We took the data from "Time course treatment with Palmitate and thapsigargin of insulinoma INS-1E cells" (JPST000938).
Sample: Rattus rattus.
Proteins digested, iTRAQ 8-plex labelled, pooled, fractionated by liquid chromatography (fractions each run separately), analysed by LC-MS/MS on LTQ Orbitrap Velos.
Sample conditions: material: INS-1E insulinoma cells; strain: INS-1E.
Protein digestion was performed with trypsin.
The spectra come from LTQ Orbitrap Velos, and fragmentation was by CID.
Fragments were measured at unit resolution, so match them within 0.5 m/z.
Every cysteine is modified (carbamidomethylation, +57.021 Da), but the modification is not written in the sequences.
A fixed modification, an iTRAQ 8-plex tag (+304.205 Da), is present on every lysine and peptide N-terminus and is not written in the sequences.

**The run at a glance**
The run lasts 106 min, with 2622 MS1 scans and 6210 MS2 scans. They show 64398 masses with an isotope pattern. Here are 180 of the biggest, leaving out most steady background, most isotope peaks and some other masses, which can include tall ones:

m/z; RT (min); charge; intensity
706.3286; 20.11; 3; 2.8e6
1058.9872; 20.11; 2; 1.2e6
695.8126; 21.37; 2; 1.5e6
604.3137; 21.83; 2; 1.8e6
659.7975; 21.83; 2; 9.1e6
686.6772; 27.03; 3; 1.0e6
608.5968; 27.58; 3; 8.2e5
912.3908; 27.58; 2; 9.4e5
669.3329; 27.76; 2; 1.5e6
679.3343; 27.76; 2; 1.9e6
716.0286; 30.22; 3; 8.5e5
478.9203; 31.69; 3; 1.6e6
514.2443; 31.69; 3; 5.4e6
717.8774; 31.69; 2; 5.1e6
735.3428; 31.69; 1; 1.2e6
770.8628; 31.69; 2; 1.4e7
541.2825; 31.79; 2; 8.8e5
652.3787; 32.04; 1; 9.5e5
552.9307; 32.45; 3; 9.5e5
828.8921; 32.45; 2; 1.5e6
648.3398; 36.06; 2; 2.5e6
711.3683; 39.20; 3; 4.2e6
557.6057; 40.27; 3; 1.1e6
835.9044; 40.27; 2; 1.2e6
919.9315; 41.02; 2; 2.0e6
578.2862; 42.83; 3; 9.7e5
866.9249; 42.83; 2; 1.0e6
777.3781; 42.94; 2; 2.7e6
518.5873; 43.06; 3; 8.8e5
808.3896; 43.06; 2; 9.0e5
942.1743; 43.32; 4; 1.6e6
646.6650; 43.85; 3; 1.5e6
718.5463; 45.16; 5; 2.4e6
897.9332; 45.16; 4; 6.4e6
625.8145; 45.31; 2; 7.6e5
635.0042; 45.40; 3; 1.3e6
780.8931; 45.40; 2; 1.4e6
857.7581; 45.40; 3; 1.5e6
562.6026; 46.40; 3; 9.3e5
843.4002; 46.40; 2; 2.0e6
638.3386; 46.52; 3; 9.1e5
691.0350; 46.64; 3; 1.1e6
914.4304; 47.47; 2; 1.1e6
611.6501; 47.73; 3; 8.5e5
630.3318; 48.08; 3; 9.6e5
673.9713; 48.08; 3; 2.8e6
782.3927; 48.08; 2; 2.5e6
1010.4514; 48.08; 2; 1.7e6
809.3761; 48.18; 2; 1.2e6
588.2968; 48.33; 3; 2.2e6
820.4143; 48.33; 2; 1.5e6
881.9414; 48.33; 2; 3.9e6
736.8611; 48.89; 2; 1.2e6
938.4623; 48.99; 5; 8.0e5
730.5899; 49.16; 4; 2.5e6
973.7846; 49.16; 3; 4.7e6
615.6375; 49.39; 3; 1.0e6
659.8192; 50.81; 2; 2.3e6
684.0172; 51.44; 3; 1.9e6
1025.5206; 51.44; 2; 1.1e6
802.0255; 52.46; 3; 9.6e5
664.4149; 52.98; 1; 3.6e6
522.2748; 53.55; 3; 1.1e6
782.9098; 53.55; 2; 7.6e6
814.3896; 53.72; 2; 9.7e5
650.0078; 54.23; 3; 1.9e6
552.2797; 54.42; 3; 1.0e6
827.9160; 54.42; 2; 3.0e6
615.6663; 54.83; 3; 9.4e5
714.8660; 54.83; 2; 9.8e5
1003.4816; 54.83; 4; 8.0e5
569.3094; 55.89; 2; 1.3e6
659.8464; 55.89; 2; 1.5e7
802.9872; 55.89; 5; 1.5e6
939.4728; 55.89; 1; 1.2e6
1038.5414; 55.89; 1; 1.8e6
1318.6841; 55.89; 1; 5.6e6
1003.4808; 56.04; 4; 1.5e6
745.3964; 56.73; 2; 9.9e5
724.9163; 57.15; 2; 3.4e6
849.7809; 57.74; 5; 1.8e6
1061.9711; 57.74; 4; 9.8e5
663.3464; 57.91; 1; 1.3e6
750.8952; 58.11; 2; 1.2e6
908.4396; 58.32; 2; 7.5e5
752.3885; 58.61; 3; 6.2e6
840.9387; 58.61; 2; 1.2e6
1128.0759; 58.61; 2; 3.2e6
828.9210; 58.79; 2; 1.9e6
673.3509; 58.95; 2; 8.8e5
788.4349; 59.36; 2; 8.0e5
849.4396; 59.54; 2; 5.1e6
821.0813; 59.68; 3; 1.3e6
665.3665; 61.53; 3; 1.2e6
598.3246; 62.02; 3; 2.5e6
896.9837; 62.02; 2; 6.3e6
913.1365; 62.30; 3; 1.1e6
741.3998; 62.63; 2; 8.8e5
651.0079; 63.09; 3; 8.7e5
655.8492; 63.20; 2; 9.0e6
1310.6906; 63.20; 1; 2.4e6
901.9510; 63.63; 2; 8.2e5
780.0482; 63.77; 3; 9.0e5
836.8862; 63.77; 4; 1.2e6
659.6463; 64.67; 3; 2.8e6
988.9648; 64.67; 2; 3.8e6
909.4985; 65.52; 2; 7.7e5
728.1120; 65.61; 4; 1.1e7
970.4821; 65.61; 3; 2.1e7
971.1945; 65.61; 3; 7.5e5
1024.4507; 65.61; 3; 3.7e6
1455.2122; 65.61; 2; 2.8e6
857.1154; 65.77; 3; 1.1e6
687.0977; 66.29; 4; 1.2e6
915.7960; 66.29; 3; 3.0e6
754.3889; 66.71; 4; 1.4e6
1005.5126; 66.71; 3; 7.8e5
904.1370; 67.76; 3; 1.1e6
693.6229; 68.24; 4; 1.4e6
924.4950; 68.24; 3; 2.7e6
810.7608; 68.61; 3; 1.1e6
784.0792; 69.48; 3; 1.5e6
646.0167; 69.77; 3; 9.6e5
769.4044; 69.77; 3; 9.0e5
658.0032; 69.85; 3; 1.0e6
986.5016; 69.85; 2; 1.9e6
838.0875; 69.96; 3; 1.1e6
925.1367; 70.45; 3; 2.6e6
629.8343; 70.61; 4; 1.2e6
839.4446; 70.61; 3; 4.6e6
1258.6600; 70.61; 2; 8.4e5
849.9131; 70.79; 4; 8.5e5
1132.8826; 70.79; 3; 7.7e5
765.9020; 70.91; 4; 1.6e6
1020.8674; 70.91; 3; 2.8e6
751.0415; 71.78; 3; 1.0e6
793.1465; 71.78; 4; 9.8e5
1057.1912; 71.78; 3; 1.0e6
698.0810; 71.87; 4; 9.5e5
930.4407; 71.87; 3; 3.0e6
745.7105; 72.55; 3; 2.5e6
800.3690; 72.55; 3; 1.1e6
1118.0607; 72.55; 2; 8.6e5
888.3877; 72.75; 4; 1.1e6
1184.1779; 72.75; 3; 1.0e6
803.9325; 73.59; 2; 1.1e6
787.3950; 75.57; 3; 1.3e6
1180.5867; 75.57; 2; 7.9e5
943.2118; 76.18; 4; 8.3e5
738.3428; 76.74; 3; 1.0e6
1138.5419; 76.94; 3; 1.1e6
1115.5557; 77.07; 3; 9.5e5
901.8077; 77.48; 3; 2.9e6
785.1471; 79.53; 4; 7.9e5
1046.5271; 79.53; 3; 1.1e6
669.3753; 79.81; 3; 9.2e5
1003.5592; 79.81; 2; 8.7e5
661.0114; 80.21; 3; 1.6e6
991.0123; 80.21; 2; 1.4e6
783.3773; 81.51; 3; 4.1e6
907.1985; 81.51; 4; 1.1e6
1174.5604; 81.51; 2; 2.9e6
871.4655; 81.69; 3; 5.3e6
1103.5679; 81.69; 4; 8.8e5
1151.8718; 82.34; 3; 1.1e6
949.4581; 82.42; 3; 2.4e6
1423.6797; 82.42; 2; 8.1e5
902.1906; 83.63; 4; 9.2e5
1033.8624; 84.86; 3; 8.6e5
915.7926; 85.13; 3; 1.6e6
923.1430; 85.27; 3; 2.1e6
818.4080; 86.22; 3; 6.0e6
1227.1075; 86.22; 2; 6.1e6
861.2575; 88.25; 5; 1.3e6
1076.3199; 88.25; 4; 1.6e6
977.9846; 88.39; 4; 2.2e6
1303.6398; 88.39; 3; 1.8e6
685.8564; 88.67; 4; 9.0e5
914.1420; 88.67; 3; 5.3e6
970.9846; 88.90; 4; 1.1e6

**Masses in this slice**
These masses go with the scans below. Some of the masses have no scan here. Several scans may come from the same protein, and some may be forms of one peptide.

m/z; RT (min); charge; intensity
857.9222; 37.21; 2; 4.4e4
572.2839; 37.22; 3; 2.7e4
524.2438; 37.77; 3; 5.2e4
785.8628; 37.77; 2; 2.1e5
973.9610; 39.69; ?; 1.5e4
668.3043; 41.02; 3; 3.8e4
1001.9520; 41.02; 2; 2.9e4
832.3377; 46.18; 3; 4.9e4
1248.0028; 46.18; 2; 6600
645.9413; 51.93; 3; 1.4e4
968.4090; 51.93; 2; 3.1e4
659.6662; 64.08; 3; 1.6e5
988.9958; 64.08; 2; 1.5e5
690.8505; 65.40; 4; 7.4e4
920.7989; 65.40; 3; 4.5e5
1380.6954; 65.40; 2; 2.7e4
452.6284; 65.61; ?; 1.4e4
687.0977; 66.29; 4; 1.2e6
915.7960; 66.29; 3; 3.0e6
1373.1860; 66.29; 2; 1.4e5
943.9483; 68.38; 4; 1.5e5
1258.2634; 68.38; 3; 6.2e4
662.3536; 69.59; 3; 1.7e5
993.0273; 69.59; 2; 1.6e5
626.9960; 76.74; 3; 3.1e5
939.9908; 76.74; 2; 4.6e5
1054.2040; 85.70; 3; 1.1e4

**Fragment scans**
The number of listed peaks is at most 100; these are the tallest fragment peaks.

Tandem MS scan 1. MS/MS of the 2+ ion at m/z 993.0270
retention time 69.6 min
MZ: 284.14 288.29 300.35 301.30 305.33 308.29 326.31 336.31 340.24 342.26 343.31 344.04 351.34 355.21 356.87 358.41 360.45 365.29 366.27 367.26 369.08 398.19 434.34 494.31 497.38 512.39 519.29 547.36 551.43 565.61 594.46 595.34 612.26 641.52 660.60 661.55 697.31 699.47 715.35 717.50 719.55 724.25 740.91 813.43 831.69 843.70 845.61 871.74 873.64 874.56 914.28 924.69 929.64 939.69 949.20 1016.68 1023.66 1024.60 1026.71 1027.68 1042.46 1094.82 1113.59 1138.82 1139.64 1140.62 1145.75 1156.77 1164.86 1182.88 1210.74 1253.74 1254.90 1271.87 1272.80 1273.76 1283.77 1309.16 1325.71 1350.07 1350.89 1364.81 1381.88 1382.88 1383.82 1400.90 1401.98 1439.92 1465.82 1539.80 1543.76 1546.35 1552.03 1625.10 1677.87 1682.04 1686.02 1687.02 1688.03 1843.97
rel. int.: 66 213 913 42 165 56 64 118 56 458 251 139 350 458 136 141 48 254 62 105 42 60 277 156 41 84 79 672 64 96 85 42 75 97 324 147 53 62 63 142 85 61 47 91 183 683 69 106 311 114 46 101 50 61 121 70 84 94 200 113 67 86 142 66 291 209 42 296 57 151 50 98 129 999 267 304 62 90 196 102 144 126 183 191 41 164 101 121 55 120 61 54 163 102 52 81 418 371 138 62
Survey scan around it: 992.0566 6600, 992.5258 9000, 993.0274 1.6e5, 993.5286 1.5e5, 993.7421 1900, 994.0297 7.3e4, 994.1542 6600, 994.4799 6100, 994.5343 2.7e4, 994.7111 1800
Peak labels: y3 +PLA (300.35); y13 (1325.71); y15 +LL (1552.03); b1 +E (434.34); b2 +L (547.36); b3 +L (660.60); b4 +G (717.50); b5 +R (873.64); b8 +GPE (1156.77); b9 +D (1271.87); b10 +E (1400.90); b13 +IGD (1686.02); b13^2+ (843.70); b4-H2O (699.47); b8-H2O (1138.82); b8-NH3 (1139.64); b9-H2O (1253.74); b9-NH3 (1254.90); b10-H2O (1382.88); a2 (519.29); a5 (845.61); b3 isotope (661.55); b5 isotope (874.56); b8-NH3 isotope (1140.62); b9 isotope (1272.80); b10 isotope (1401.98); b13 isotope (1687.02)
Sequence: ELLGRGPEDEIGDPLA (0.99)
From: Prolow-density lipoprotein receptor-related protein 1 (Lrp1, G3V928, Rattus norvegicus)

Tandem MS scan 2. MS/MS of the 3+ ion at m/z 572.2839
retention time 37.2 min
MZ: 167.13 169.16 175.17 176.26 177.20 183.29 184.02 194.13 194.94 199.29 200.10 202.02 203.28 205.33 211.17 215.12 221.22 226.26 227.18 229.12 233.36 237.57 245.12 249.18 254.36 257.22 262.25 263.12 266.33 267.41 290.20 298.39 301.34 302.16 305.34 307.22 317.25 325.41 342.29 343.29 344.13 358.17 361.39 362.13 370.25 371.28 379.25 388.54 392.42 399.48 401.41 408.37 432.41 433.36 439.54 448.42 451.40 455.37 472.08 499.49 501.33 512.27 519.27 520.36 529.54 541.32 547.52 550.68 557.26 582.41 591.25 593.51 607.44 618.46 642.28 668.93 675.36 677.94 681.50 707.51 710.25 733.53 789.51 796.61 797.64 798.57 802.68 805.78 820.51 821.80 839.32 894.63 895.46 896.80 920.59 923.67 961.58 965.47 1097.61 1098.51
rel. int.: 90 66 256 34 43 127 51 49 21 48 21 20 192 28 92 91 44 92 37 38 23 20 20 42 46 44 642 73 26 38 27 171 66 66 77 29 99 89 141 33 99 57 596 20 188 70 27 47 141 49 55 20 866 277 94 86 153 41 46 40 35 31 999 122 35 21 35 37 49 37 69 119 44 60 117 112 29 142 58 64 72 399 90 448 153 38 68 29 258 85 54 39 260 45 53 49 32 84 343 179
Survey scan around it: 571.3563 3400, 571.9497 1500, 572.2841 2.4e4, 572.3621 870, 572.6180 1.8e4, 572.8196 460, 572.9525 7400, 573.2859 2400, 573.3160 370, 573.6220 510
Peak labels: y1 +R (175.17); y2 +S (262.25); y3 +V (361.39); y4 +A (432.41); y5 +S (519.27); y6 +V (618.46); y7 +D (733.53); y8 +S (820.51); b1 +S (392.42); b4 +SDS (681.50); b5 +D (796.61); b6 +V (895.46); b8 +SD (1097.61); b10^2+ +VS (642.28); b11^2+ +A (677.94); b11-H2O^2+ (668.93); a2 or y9-H2O^2+ (451.40); y4 isotope (433.36); y5 isotope (520.36); b5 isotope (797.64); b8 isotope (1098.51)
Sequence: SSDSDVSDVSAVSR (0.99)
From: Regulating synaptic membrane exocytosis protein 2 (Rims2, Q9JIS1, Rattus norvegicus)

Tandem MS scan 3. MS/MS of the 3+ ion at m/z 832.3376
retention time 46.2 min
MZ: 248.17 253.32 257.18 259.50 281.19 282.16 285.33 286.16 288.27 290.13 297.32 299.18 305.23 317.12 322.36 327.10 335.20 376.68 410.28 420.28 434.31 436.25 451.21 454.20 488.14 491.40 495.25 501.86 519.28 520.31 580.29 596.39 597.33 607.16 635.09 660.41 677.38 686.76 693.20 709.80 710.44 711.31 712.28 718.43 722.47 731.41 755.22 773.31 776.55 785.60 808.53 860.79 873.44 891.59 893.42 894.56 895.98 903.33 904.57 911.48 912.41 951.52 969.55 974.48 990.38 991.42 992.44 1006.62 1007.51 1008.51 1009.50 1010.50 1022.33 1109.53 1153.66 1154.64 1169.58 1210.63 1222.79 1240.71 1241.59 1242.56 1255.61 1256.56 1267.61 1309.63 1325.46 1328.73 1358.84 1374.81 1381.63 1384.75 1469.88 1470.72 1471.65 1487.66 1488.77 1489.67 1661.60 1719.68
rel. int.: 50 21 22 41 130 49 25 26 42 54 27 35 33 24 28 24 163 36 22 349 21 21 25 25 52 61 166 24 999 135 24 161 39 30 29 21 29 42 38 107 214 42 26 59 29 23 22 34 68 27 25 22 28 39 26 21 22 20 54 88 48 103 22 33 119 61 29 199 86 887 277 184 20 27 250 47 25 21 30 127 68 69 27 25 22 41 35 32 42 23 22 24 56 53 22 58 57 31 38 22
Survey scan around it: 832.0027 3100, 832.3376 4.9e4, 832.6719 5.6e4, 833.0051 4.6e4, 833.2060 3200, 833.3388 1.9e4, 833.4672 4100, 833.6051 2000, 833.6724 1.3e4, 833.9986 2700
Peak labels: y2 +CR (335.20); y3 +C (495.25); y4 +T (596.39); y5 +N (710.44); y7 +SN (911.48); y8 +P (1008.51); y10 +SC (1255.61); y14 (1719.68); b1 +D (420.28); b2 +V (519.28); b4 +PC (776.55); b5 +D (891.59); b6 +D (1006.62); b7 +F (1153.66); b8 +S (1240.71); b10 +SC (1487.66); a2 (491.40); b2 isotope (520.31); y4 isotope (597.33); y5 isotope (711.31); y7 isotope (912.41); b6 isotope (1007.51); y8 isotope (1009.50); b7 isotope (1154.64); b8 isotope (1241.59); y10 isotope (1256.56); b10 isotope (1488.77)
Sequence: DVPCDDFSSCPSNNTCCR (0.99)
From: Progranulin (Grn, P23785, Rattus norvegicus)

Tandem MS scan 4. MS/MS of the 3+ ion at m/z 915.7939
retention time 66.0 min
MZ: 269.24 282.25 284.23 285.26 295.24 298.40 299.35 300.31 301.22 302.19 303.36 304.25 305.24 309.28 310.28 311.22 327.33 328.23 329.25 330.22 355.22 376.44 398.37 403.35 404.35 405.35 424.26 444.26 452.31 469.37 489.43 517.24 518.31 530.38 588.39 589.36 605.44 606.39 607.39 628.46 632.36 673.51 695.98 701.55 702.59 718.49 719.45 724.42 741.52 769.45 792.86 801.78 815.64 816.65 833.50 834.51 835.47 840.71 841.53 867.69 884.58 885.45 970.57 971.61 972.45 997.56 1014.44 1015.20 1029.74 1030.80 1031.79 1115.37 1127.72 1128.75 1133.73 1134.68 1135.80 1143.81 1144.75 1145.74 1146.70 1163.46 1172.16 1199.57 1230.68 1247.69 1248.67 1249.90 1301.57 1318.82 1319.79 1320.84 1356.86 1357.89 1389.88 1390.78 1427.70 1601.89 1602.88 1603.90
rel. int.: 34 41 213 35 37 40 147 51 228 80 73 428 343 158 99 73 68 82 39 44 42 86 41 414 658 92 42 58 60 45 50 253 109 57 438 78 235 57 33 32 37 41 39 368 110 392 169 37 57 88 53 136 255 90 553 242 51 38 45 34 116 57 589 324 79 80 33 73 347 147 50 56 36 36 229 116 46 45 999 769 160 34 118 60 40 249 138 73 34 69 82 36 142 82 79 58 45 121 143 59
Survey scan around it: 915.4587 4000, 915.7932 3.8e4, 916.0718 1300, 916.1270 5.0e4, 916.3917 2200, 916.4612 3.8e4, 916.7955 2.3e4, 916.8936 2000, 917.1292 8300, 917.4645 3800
Peak labels: y2 +ER (304.25); y3 +V (403.35); y5 +SD (605.44); y6 +I (718.49); y7 +D (833.50); y8 +H (970.57); y9 +Y (1133.73); y10 +N (1247.69); y11 +A (1318.82); y12 +A (1389.88); y14 +PD (1601.89); y14^2+ (801.78); b1 +V (404.35); b4 +IAI (701.55); b5 +N (815.64); b7 +VD (1029.74); b8 +D (1144.75); b10 +PD (1356.86); y10-NH3 (1230.68); b8-NH3 (1127.72); a1 (376.44); a2 (489.43); b3 or y5-NH3 (588.39); b1 isotope (405.35); y5 isotope (606.39); b4 isotope (702.59); y6 isotope (719.45); b5 isotope (816.65); y7 isotope (834.51); y8 isotope (971.61); b7 isotope (1030.80); y9 isotope (1134.68); b8 isotope (1145.74); y10 isotope (1248.67); b10 isotope (1357.89); y12 isotope (1390.78); y14 isotope (1602.88)
Sequence: VIAINVDDPDAANYHDISDVER (0.99)
From: inorganic diphosphatase (Ppa1, Q499R7, Rattus norvegicus)

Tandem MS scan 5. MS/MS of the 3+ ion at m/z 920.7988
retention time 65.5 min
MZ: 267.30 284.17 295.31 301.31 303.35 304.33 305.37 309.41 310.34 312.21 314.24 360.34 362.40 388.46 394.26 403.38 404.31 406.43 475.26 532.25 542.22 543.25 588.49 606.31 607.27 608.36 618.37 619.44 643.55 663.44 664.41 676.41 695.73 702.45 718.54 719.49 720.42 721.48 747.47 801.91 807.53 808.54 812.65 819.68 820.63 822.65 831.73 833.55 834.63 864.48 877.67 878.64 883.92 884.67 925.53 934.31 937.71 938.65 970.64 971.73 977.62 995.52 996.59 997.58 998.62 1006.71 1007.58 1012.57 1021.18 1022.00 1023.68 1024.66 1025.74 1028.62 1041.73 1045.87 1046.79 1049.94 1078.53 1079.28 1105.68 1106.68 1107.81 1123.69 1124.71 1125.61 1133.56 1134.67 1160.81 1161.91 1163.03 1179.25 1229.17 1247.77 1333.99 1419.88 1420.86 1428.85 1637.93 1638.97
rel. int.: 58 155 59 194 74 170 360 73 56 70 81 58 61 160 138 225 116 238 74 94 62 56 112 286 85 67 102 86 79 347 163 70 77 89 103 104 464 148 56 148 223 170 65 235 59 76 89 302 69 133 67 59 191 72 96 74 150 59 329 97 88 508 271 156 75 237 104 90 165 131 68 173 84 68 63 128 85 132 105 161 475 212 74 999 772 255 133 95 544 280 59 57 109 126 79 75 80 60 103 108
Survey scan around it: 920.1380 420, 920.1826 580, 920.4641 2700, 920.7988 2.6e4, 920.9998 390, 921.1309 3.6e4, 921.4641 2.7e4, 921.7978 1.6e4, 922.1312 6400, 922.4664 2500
Peak labels: y3 +M(ox)DL (394.26); y5 +PD (606.31); y6 +G (663.44); y7 +G (720.42); y8 +S (807.53); y10 +TS (995.52); y13 +PLK (1637.93); y13^2+ (819.68); b1 +T (406.43); b3 +PD (618.37); b5 +GF (822.65); b6 +D (937.71); b7 +S (1024.66); b8 +V (1123.69); b11^2+ +PLK (883.92); b12^2+ +T (934.31); b13^2+ +S (977.62); b14^2+ +S (1021.18); b15^2+ +G (1049.94); b16^2+ +G (1078.53); y7-H2O (702.45); b7-H2O (1006.71); b8-H2O (1105.68); y5 isotope (607.27); y6 isotope (664.41); y7 isotope (721.48); b6 isotope (938.65); y10 isotope (996.59); b7-H2O isotope (1007.58); b7 isotope (1025.74); b8-H2O isotope (1106.68); b8 isotope (1124.71); y13 isotope (1638.97)
Sequence: TPDGFDSVPLKTSSGGPDM(ox)DL (0.99)
From: Endosome/lysosome-associated apoptosis and autophagy regulator 1 (Elapor1, B2RYC5, Rattus norvegicus)

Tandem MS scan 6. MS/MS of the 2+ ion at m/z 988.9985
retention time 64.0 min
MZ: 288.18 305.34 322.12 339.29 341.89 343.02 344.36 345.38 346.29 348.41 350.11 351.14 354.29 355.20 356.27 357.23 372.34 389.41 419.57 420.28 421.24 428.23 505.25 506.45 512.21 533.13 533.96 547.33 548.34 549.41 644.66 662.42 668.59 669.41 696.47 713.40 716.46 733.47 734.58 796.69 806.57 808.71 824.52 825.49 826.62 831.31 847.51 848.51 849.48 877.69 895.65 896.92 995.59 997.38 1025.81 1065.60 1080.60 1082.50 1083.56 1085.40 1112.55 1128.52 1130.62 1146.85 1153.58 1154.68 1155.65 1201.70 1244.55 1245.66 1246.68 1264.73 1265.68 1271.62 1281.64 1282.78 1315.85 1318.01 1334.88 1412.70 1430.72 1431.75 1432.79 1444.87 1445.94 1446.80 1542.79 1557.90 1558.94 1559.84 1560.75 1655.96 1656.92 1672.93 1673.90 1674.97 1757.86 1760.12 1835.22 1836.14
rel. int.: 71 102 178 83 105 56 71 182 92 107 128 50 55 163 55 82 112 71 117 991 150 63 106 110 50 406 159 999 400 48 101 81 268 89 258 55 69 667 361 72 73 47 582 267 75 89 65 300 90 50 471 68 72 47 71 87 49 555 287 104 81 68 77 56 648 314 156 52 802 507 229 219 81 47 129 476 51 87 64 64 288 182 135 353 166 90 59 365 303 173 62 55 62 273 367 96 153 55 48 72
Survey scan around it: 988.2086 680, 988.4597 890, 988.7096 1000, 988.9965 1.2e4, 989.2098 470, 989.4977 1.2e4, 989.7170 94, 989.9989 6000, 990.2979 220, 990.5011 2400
Peak labels: y2 +LR (288.18); y3 +T (389.41); y5 +SA (547.33); y6 +D (662.42); y7 +A (733.47); y8 +D (848.51); y9 +F (995.59); y10 +S (1082.50); y11 +A (1153.58); y12 +Q (1281.64); y13 +Y (1444.87); y14 +L (1557.90); b1 +D (420.28); b3 +LY (696.47); b4 +Q (824.52); b5 +A (895.65); b8 +SFD (1244.55); b9 +A (1315.85); b10 +D (1430.72); y3-NH3 (372.34); y7-NH3 (716.46); y10-NH3 (1065.60); y12-NH3 (1264.73); b4-H2O (806.57); b7-NH3 (1112.55); b10-H2O (1412.70); a2 (505.25); a3 (668.59); b1 isotope (421.24); y5 isotope (548.34); y7 isotope (734.58); b4 isotope (825.49); y8 isotope (849.48); y10 isotope (1083.56); y11 isotope (1154.68); b8 isotope (1245.66); y12-NH3 isotope (1265.68); b10 isotope (1431.75); y13 isotope (1445.94); y14 isotope (1558.94)
Sequence: DLYQASFDADSATLR (0.99)
From: Integrator complex subunit 7 (Ints7, A0ABK0LTG8, Rattus norvegicus)

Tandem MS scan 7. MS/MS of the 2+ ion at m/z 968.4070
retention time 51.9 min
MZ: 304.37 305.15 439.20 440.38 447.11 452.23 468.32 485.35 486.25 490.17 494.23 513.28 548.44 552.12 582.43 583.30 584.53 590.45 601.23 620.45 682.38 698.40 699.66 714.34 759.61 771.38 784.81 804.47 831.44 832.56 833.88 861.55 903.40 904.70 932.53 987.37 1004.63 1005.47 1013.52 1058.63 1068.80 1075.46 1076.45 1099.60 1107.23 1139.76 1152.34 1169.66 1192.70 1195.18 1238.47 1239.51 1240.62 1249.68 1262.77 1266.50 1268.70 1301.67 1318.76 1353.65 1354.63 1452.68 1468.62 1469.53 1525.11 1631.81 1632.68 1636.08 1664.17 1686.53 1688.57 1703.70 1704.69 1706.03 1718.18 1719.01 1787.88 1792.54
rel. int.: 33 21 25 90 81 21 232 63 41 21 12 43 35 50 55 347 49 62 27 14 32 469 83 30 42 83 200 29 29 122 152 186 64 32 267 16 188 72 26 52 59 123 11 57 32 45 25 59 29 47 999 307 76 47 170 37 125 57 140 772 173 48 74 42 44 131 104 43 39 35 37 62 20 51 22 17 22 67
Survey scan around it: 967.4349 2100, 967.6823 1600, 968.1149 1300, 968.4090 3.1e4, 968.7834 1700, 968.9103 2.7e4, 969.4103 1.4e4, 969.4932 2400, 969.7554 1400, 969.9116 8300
Peak labels: y8 (1004.63); y9 +A (1075.46); y10 +Y (1238.47); y11 +D (1353.65); y12 +D (1468.62); b1 +Y (468.32); b2 +D (583.30); b3 +D (698.40); b4 +Y (861.55); b5 +A (932.53); b8 +GYN (1266.50); y4-NH3 (490.17); y8-NH3 (987.37); b8-NH3 (1249.68); a1 (440.38); y8 isotope (1005.47); y9 isotope (1076.45); y10 isotope (1239.51); y11 isotope (1354.63); y12 isotope (1469.53)
Sequence: YDDYAGYNYCDGR (0.99)
From: Solute carrier family 41 member (Slc41a2, A0ABK0KXK2, Rattus norvegicus)

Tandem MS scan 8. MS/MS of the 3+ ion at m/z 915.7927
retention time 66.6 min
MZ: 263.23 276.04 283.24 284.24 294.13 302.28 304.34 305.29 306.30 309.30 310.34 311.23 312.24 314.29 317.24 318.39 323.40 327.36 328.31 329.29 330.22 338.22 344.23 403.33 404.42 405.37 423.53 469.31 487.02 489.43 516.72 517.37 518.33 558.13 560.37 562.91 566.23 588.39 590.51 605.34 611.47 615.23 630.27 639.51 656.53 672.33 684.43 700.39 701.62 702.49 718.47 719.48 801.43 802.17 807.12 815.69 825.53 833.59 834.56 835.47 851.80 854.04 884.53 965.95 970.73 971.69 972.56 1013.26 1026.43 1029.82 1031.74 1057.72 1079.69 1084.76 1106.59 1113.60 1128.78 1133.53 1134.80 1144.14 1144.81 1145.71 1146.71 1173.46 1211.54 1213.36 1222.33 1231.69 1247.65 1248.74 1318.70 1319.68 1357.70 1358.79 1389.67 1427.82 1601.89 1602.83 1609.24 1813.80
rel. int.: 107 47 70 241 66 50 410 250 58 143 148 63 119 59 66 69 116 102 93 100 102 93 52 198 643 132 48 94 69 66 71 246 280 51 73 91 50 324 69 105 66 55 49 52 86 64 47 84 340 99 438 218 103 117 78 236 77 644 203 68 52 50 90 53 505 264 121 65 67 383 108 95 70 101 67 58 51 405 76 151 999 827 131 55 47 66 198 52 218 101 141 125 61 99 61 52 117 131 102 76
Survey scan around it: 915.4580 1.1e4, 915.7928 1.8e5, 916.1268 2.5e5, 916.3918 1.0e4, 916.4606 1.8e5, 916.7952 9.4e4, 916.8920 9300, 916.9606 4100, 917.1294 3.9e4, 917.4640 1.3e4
Same precursor as scan 4. Recurring here: that scan's y7, y8, y9, y10, y11, y12, y14 and y14^2+.
Peak labels: y2 +ER (304.34); y3 +V (403.33); y4 +D (518.33); y5 +S (605.34); y6 +I (718.47); y7 +D (833.59); y8 +H (970.73); y9 +Y (1133.53); y10 +N (1247.65); y11 +A (1318.70); y12 +A (1389.67); y14 +PD (1601.89); y14^2+ (801.43); y17^2+ +VDD (965.95); y19^2+ +IN (1079.69); b1 +V (404.42); b2 +I (517.37); b3 +A (588.39); b4 +I (701.62); b5 +N (815.69); b7 +VD (1029.82); b8 +D (1144.81); b11 +PDA (1427.82); b13^2+ +AN (807.12); y6-H2O (700.39); a2 (489.43); b1 isotope (405.37); b4 isotope (702.49); y6 isotope (719.48); y7 isotope (834.56); y8 isotope (971.69); b8 isotope (1145.71); y10 isotope (1248.74); y11 isotope (1319.68); y14 isotope (1602.83)
Sequence: VIAINVDDPDAANYHDISDVER (0.99)
From: inorganic diphosphatase (Ppa1, Q499R7, Rattus norvegicus)

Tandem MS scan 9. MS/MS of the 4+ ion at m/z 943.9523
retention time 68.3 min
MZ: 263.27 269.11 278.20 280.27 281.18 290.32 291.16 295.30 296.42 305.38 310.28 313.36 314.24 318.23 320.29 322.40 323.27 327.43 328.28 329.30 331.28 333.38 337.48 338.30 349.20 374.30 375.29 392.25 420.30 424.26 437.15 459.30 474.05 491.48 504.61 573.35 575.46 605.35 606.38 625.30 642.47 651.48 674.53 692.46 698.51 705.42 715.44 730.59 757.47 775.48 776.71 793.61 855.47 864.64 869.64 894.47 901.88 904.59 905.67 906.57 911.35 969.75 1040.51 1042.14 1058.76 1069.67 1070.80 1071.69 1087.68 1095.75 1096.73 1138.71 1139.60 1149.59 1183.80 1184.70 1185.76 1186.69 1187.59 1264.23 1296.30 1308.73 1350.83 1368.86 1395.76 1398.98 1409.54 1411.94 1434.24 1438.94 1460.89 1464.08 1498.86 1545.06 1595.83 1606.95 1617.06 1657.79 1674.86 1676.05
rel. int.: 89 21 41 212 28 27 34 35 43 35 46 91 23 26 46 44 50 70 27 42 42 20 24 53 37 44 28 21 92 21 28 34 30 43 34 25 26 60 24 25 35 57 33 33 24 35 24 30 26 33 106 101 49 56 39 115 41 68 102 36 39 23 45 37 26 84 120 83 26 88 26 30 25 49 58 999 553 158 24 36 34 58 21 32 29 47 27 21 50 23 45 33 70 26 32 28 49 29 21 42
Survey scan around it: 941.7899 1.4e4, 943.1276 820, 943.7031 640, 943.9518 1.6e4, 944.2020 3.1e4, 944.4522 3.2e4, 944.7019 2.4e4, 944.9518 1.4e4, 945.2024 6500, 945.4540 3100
Peak labels: y2 +M(ox)R (322.40); b1 +D (420.30); b2 +A (491.48); b3 +N (605.35); b4 +S (692.46); b5 +T (793.61); b7 +EF (1069.67); b8 +D (1184.70); b10 +PN (1395.76); b5-H2O (775.48); b6-H2O (904.59); b6-NH3 (905.67); a6 (894.47); b3 isotope (606.38); b6-NH3 isotope (906.57); b8 isotope (1185.76)
Sequence: DANSTEFDPNTPVPLVIDM(ox)PEHNPGDLGGTM(ox)R (0.85); or something else (0.15)
From: CTP synthase 2 (Ctps2, Q5U2N0, Rattus norvegicus)

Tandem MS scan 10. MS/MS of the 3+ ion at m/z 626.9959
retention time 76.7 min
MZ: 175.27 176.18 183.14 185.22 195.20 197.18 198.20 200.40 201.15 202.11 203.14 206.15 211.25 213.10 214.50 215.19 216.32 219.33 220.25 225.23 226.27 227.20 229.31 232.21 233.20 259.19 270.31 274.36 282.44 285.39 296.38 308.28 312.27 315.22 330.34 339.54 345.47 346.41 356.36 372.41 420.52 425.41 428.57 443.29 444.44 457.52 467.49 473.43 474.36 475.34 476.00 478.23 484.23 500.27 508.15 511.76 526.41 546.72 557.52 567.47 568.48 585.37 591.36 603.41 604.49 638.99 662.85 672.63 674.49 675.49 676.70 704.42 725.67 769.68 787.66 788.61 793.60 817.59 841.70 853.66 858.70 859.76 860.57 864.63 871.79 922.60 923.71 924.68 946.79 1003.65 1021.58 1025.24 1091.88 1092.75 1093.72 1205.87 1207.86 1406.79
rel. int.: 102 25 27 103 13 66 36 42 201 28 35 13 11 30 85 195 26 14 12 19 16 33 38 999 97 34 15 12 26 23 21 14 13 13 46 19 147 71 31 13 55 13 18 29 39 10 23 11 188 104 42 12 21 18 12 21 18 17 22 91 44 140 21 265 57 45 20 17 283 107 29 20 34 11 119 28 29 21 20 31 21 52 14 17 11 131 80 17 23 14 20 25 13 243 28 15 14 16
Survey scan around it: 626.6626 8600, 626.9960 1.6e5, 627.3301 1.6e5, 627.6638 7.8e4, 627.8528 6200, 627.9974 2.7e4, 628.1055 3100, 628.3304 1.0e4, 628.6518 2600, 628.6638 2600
Peak labels: y1 +R (175.27); y2 +G (232.21); y3 +L (345.47); y4 +E (474.36); y5 +E (603.41); y6 +A (674.49); y7 +I (787.66); y8 +A (858.70); b1 +D (420.52); b2 +F (567.47); b4 +PE (793.60); b5 +E (922.60); b6 +V (1021.58); b7 +A (1092.75); b9^2+ +IA (638.99); y2-NH3 (215.19); y5-H2O (585.37); b2 isotope (568.48); y5 isotope (604.49); y6 isotope (675.49); y7 isotope (788.61); b5 isotope (923.71); b7 isotope (1093.72)
Sequence: DFPEEVAIAEELGR (0.99)
From: Pro-glucagon (Gcg, P06883, Rattus norvegicus)

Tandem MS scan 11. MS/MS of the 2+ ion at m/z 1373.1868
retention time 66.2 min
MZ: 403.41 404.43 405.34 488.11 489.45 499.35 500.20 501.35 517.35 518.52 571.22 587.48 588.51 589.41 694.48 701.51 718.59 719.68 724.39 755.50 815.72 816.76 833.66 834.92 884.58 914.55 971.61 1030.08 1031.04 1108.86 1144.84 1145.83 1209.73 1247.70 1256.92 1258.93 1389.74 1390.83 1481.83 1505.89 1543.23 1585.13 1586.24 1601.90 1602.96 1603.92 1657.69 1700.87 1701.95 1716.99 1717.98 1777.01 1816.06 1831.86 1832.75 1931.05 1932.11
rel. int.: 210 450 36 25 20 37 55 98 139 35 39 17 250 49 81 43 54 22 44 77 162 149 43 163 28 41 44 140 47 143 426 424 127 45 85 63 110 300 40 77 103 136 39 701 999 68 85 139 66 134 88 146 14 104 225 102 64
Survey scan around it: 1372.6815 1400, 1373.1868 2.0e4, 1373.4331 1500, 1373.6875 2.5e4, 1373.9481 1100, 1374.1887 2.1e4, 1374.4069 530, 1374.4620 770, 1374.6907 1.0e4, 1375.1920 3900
The same neutral mass as scan 4, at another charge and at about the same time. Shared peaks include scan 4's b7, b8, y3, y6, y7, y10, y12 and y14.
Peak labels: y3 +VER (403.41); y6 +ISD (718.59); y7 +D (833.66); y10 +NYH (1247.70); y12 +AA (1389.74); y14 +PD (1601.90); y15 +D (1716.99); y16 +D (1831.86); y17 +V (1931.05); b1 +V (404.43); b2 +I (517.35); b3 +A (588.51); b5 +IN (815.72); b6 +V (914.55); b7 +D (1030.08); b8 +D (1144.84); y4-NH3 (501.35); y5-H2O (587.48); b2-H2O (499.35); b12-NH3 (1481.83); a2 (489.45); b1 isotope (405.34); b3 isotope (589.41); y6 isotope (719.68); b7 isotope (1031.04); y15 isotope (1717.98); y17 isotope (1932.11)
Sequence: VIAINVDDPDAANYHDISDVER (0.99)
From: inorganic diphosphatase (Ppa1, Q499R7, Rattus norvegicus)

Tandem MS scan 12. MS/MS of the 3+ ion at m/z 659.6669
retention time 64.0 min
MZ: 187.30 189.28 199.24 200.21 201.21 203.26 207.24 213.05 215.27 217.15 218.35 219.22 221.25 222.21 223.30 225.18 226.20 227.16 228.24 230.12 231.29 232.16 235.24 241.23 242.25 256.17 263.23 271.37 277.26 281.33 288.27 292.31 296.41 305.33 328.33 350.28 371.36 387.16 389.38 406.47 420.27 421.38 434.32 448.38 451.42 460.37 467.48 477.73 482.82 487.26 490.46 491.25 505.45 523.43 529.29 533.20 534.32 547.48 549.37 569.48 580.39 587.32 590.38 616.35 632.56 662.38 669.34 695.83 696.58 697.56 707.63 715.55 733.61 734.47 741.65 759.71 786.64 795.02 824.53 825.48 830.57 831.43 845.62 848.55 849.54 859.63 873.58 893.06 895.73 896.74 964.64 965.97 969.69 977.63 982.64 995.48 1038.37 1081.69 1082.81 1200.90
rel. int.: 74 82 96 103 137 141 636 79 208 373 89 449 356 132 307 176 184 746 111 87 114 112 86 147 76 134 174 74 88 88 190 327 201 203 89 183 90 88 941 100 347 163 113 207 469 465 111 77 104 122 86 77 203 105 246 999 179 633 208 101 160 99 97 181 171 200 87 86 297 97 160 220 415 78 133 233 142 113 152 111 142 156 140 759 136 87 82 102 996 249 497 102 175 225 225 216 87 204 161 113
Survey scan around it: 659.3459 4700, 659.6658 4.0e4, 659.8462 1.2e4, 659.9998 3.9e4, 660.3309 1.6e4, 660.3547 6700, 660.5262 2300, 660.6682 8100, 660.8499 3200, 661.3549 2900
The same neutral mass as scan 6, at another charge and at about the same time. The peaks in common include scan 6's b5, y2, y3, y5, y6, y7, y8 and y9.
Peak labels: y2 +LR (288.27); y3 +T (389.38); y4 +A (460.37); y5 +S (547.48); y6 +D (662.38); y7 +A (733.61); y8 +D (848.55); y9 +F (995.48); b1 +D (420.27); b3 +LY (696.58); b4 +Q (824.53); b5 +A (895.73); b6 +S (982.64); b11^2+ (759.71); b12^2+ +A (795.02); b13^2+ +T (845.62); y2-NH3 (271.37); y3-H2O (371.36); b6-H2O (964.64); a2 (505.45); b3 isotope (697.56); y7 isotope (734.47); y8 isotope (849.54); b5 isotope (896.74)
Sequence: DLYQASFDADSATLR (0.99)
From: Integrator complex subunit 7 (Ints7, A0ABK0LTG8, Rattus norvegicus)

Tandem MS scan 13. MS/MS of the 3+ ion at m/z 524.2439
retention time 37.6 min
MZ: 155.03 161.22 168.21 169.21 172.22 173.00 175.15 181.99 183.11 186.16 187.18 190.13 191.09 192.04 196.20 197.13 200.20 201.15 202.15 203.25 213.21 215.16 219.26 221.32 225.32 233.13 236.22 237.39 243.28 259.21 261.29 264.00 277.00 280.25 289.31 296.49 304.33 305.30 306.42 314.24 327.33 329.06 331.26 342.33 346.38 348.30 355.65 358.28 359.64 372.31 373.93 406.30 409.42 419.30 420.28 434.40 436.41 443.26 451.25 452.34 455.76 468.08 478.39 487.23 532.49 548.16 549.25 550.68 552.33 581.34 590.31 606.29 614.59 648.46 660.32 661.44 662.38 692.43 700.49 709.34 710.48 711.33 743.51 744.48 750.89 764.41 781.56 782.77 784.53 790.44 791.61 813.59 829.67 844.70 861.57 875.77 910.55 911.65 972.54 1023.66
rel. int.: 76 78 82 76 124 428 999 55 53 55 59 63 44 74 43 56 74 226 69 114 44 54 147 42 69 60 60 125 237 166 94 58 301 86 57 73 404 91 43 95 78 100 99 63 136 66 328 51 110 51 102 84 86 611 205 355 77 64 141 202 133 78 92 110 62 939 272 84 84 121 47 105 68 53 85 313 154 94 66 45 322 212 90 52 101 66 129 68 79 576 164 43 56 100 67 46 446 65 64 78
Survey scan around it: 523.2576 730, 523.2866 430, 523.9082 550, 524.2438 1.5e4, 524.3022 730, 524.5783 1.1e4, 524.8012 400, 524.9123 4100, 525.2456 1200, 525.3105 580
Peak labels: y1 +R (175.15); y2 +E (304.33); y3 +D (419.30); y4 +E (548.16); y5 +L (661.44); y5^2+ (331.26); y6 +E (790.44); y7 +A (861.57); b1 +E (434.40); b2 +M(ox) (581.34); b3 +E (710.48); b4 +A (781.56); b5 +E (910.55); b5^2+ (455.76); b6 +L (1023.66); y8-H2O (972.54); b3-H2O (692.43); a1 (406.30); y3 isotope (420.28); y4 isotope (549.25); y5 isotope (662.38); y6 isotope (791.61); b5 isotope (911.65)
Sequence: EM(ox)EAELEDER (0.99)
From: Myosin-9 (Myh9, Q62812, Rattus norvegicus)

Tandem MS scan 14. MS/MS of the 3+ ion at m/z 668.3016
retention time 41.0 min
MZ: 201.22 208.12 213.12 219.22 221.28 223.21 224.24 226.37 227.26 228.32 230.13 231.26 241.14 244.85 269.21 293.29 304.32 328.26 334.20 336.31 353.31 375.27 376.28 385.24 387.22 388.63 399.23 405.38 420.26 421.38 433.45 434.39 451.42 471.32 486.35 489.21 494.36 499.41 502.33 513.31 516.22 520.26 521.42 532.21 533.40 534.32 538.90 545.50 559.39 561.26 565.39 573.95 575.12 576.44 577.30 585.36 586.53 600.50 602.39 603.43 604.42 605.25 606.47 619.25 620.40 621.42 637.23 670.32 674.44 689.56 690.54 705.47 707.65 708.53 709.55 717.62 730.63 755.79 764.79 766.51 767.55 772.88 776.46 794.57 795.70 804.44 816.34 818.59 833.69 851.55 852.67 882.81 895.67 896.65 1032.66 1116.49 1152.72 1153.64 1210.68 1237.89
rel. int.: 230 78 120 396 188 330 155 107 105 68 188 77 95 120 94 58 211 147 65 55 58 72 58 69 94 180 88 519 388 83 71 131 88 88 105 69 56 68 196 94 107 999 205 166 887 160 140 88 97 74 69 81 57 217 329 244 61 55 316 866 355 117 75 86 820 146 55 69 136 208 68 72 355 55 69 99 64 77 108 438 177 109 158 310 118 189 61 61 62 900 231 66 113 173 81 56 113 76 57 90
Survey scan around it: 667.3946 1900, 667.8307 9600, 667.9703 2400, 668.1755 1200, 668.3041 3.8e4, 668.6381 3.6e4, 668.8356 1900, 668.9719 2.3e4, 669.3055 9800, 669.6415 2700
Peak labels: y2 +ER (304.32); y3 +T (405.38); y4 +D (520.26); y6 +VM(ox) (766.51); y7 +E (895.67); y9 +PC (1152.72); b1 +D (420.26); b2 +I (533.40); b3 +S (620.40); b4 +S (707.65); b5 +S (794.57); b6 +G (851.55); y3-H2O (387.22); y4-H2O (502.33); b3-H2O (602.39); b4-H2O (689.56); b5-H2O (776.46); b6-H2O (833.69); b1 isotope (421.38); y4 isotope (521.42); b2 isotope (534.32); b3 isotope (621.42); b4-H2O isotope (690.54); b4 isotope (708.53); y6 isotope (767.55); b5 isotope (795.70); b6 isotope (852.67); y9 isotope (1153.64)
Sequence: DISSSGPCEVM(ox)DTER (0.99)
From: peptidylprolyl isomerase (Fkbp15, A0A8I6A7U0, Rattus norvegicus)

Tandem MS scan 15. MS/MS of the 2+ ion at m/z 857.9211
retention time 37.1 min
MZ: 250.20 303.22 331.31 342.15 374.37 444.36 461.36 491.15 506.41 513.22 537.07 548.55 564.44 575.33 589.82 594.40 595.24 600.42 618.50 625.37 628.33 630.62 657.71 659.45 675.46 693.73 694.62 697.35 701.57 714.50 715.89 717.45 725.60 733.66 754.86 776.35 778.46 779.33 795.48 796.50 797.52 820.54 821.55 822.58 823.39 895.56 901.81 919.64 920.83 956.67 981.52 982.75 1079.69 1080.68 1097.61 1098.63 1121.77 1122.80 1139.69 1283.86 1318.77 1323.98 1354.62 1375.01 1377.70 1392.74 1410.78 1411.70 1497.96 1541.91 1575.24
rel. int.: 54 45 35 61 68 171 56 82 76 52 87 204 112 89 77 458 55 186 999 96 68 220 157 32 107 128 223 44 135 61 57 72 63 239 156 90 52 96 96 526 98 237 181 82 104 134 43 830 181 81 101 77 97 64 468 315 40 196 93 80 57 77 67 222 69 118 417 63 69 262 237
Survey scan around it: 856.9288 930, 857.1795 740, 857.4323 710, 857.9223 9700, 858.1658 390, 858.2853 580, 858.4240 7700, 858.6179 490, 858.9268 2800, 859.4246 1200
Same neutral mass as scan 2, in a different charge state and at about the same time. Recurring here: that scan's b5, b6, b8, y6, y7 and y8.
Peak labels: y6 (618.50); y7 +D (733.66); y8 +S (820.54); y9 +V (919.64); y11 +SD (1121.77); b3 +SSD (594.40); b5 +SD (796.50); b6 +V (895.56); b8 +SD (1097.61); b11 +VSA (1354.62); y6-H2O (600.42); b2-H2O (461.36); b5-H2O (778.46); b8-H2O (1079.69); b3 isotope (595.24); b5 isotope (797.52); y9 isotope (920.83); b8-H2O isotope (1080.68); b8 isotope (1098.63)
Sequence: SSDSDVSDVSAVSR (0.99)
From: Regulating synaptic membrane exocytosis protein 2 (Rims2, Q9JIS1, Rattus norvegicus)

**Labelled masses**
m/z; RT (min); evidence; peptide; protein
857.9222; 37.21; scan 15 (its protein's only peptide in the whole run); SSDSDVSDVSAVSR; Rims2 (rests on one peptide)
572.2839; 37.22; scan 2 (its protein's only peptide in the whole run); SSDSDVSDVSAVSR; Rims2 (rests on one peptide)
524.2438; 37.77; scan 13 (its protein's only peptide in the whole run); EM(ox)EAELEDER; Myh9 (rests on one peptide)
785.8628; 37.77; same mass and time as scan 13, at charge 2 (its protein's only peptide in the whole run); EM(ox)EAELEDER; Myh9 (rests on one peptide)
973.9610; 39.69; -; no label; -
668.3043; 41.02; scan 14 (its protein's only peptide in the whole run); DISSSGPCEVM(ox)DTER; Fkbp15 (rests on one peptide)
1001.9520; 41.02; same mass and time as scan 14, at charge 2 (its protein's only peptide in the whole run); DISSSGPCEVM(ox)DTER; Fkbp15 (rests on one peptide)
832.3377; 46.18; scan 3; DVPCDDFSSCPSNNTCCR; Grn
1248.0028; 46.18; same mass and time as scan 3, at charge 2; DVPCDDFSSCPSNNTCCR; Grn
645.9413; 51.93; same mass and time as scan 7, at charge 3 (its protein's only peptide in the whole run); YDDYAGYNYCDGR; Slc41a2 (rests on one peptide)
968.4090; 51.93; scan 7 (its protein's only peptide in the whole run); YDDYAGYNYCDGR; Slc41a2 (rests on one peptide)
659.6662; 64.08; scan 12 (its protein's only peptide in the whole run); DLYQASFDADSATLR; Ints7 (rests on one peptide)
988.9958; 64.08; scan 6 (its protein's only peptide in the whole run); DLYQASFDADSATLR; Ints7 (rests on one peptide)
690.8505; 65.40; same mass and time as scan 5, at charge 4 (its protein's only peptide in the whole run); TPDGFDSVPLKTSSGGPDM(ox)DL; Elapor1 (rests on one peptide)
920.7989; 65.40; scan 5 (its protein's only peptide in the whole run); TPDGFDSVPLKTSSGGPDM(ox)DL; Elapor1 (rests on one peptide)
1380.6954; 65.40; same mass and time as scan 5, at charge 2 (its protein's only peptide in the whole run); TPDGFDSVPLKTSSGGPDM(ox)DL; Elapor1 (rests on one peptide)
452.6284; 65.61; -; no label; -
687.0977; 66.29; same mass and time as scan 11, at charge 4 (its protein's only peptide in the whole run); VIAINVDDPDAANYHDISDVER; Ppa1 (rests on one peptide)
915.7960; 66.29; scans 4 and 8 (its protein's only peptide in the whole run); VIAINVDDPDAANYHDISDVER; Ppa1 (rests on one peptide)
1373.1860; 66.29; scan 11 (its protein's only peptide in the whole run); VIAINVDDPDAANYHDISDVER; Ppa1 (rests on one peptide)
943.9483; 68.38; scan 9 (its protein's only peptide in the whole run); DANSTEFDPNTPVPLVIDM(ox)PEHNPGDLGGTM(ox)R; Ctps2 (rests on one peptide)
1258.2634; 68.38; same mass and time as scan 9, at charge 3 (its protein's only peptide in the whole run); DANSTEFDPNTPVPLVIDM(ox)PEHNPGDLGGTM(ox)R; Ctps2 (rests on one peptide)
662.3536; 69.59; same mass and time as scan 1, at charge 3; ELLGRGPEDEIGDPLA; Lrp1
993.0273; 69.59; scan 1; ELLGRGPEDEIGDPLA; Lrp1
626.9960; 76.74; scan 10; DFPEEVAIAEELGR; Gcg
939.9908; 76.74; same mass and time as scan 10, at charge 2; DFPEEVAIAEELGR; Gcg
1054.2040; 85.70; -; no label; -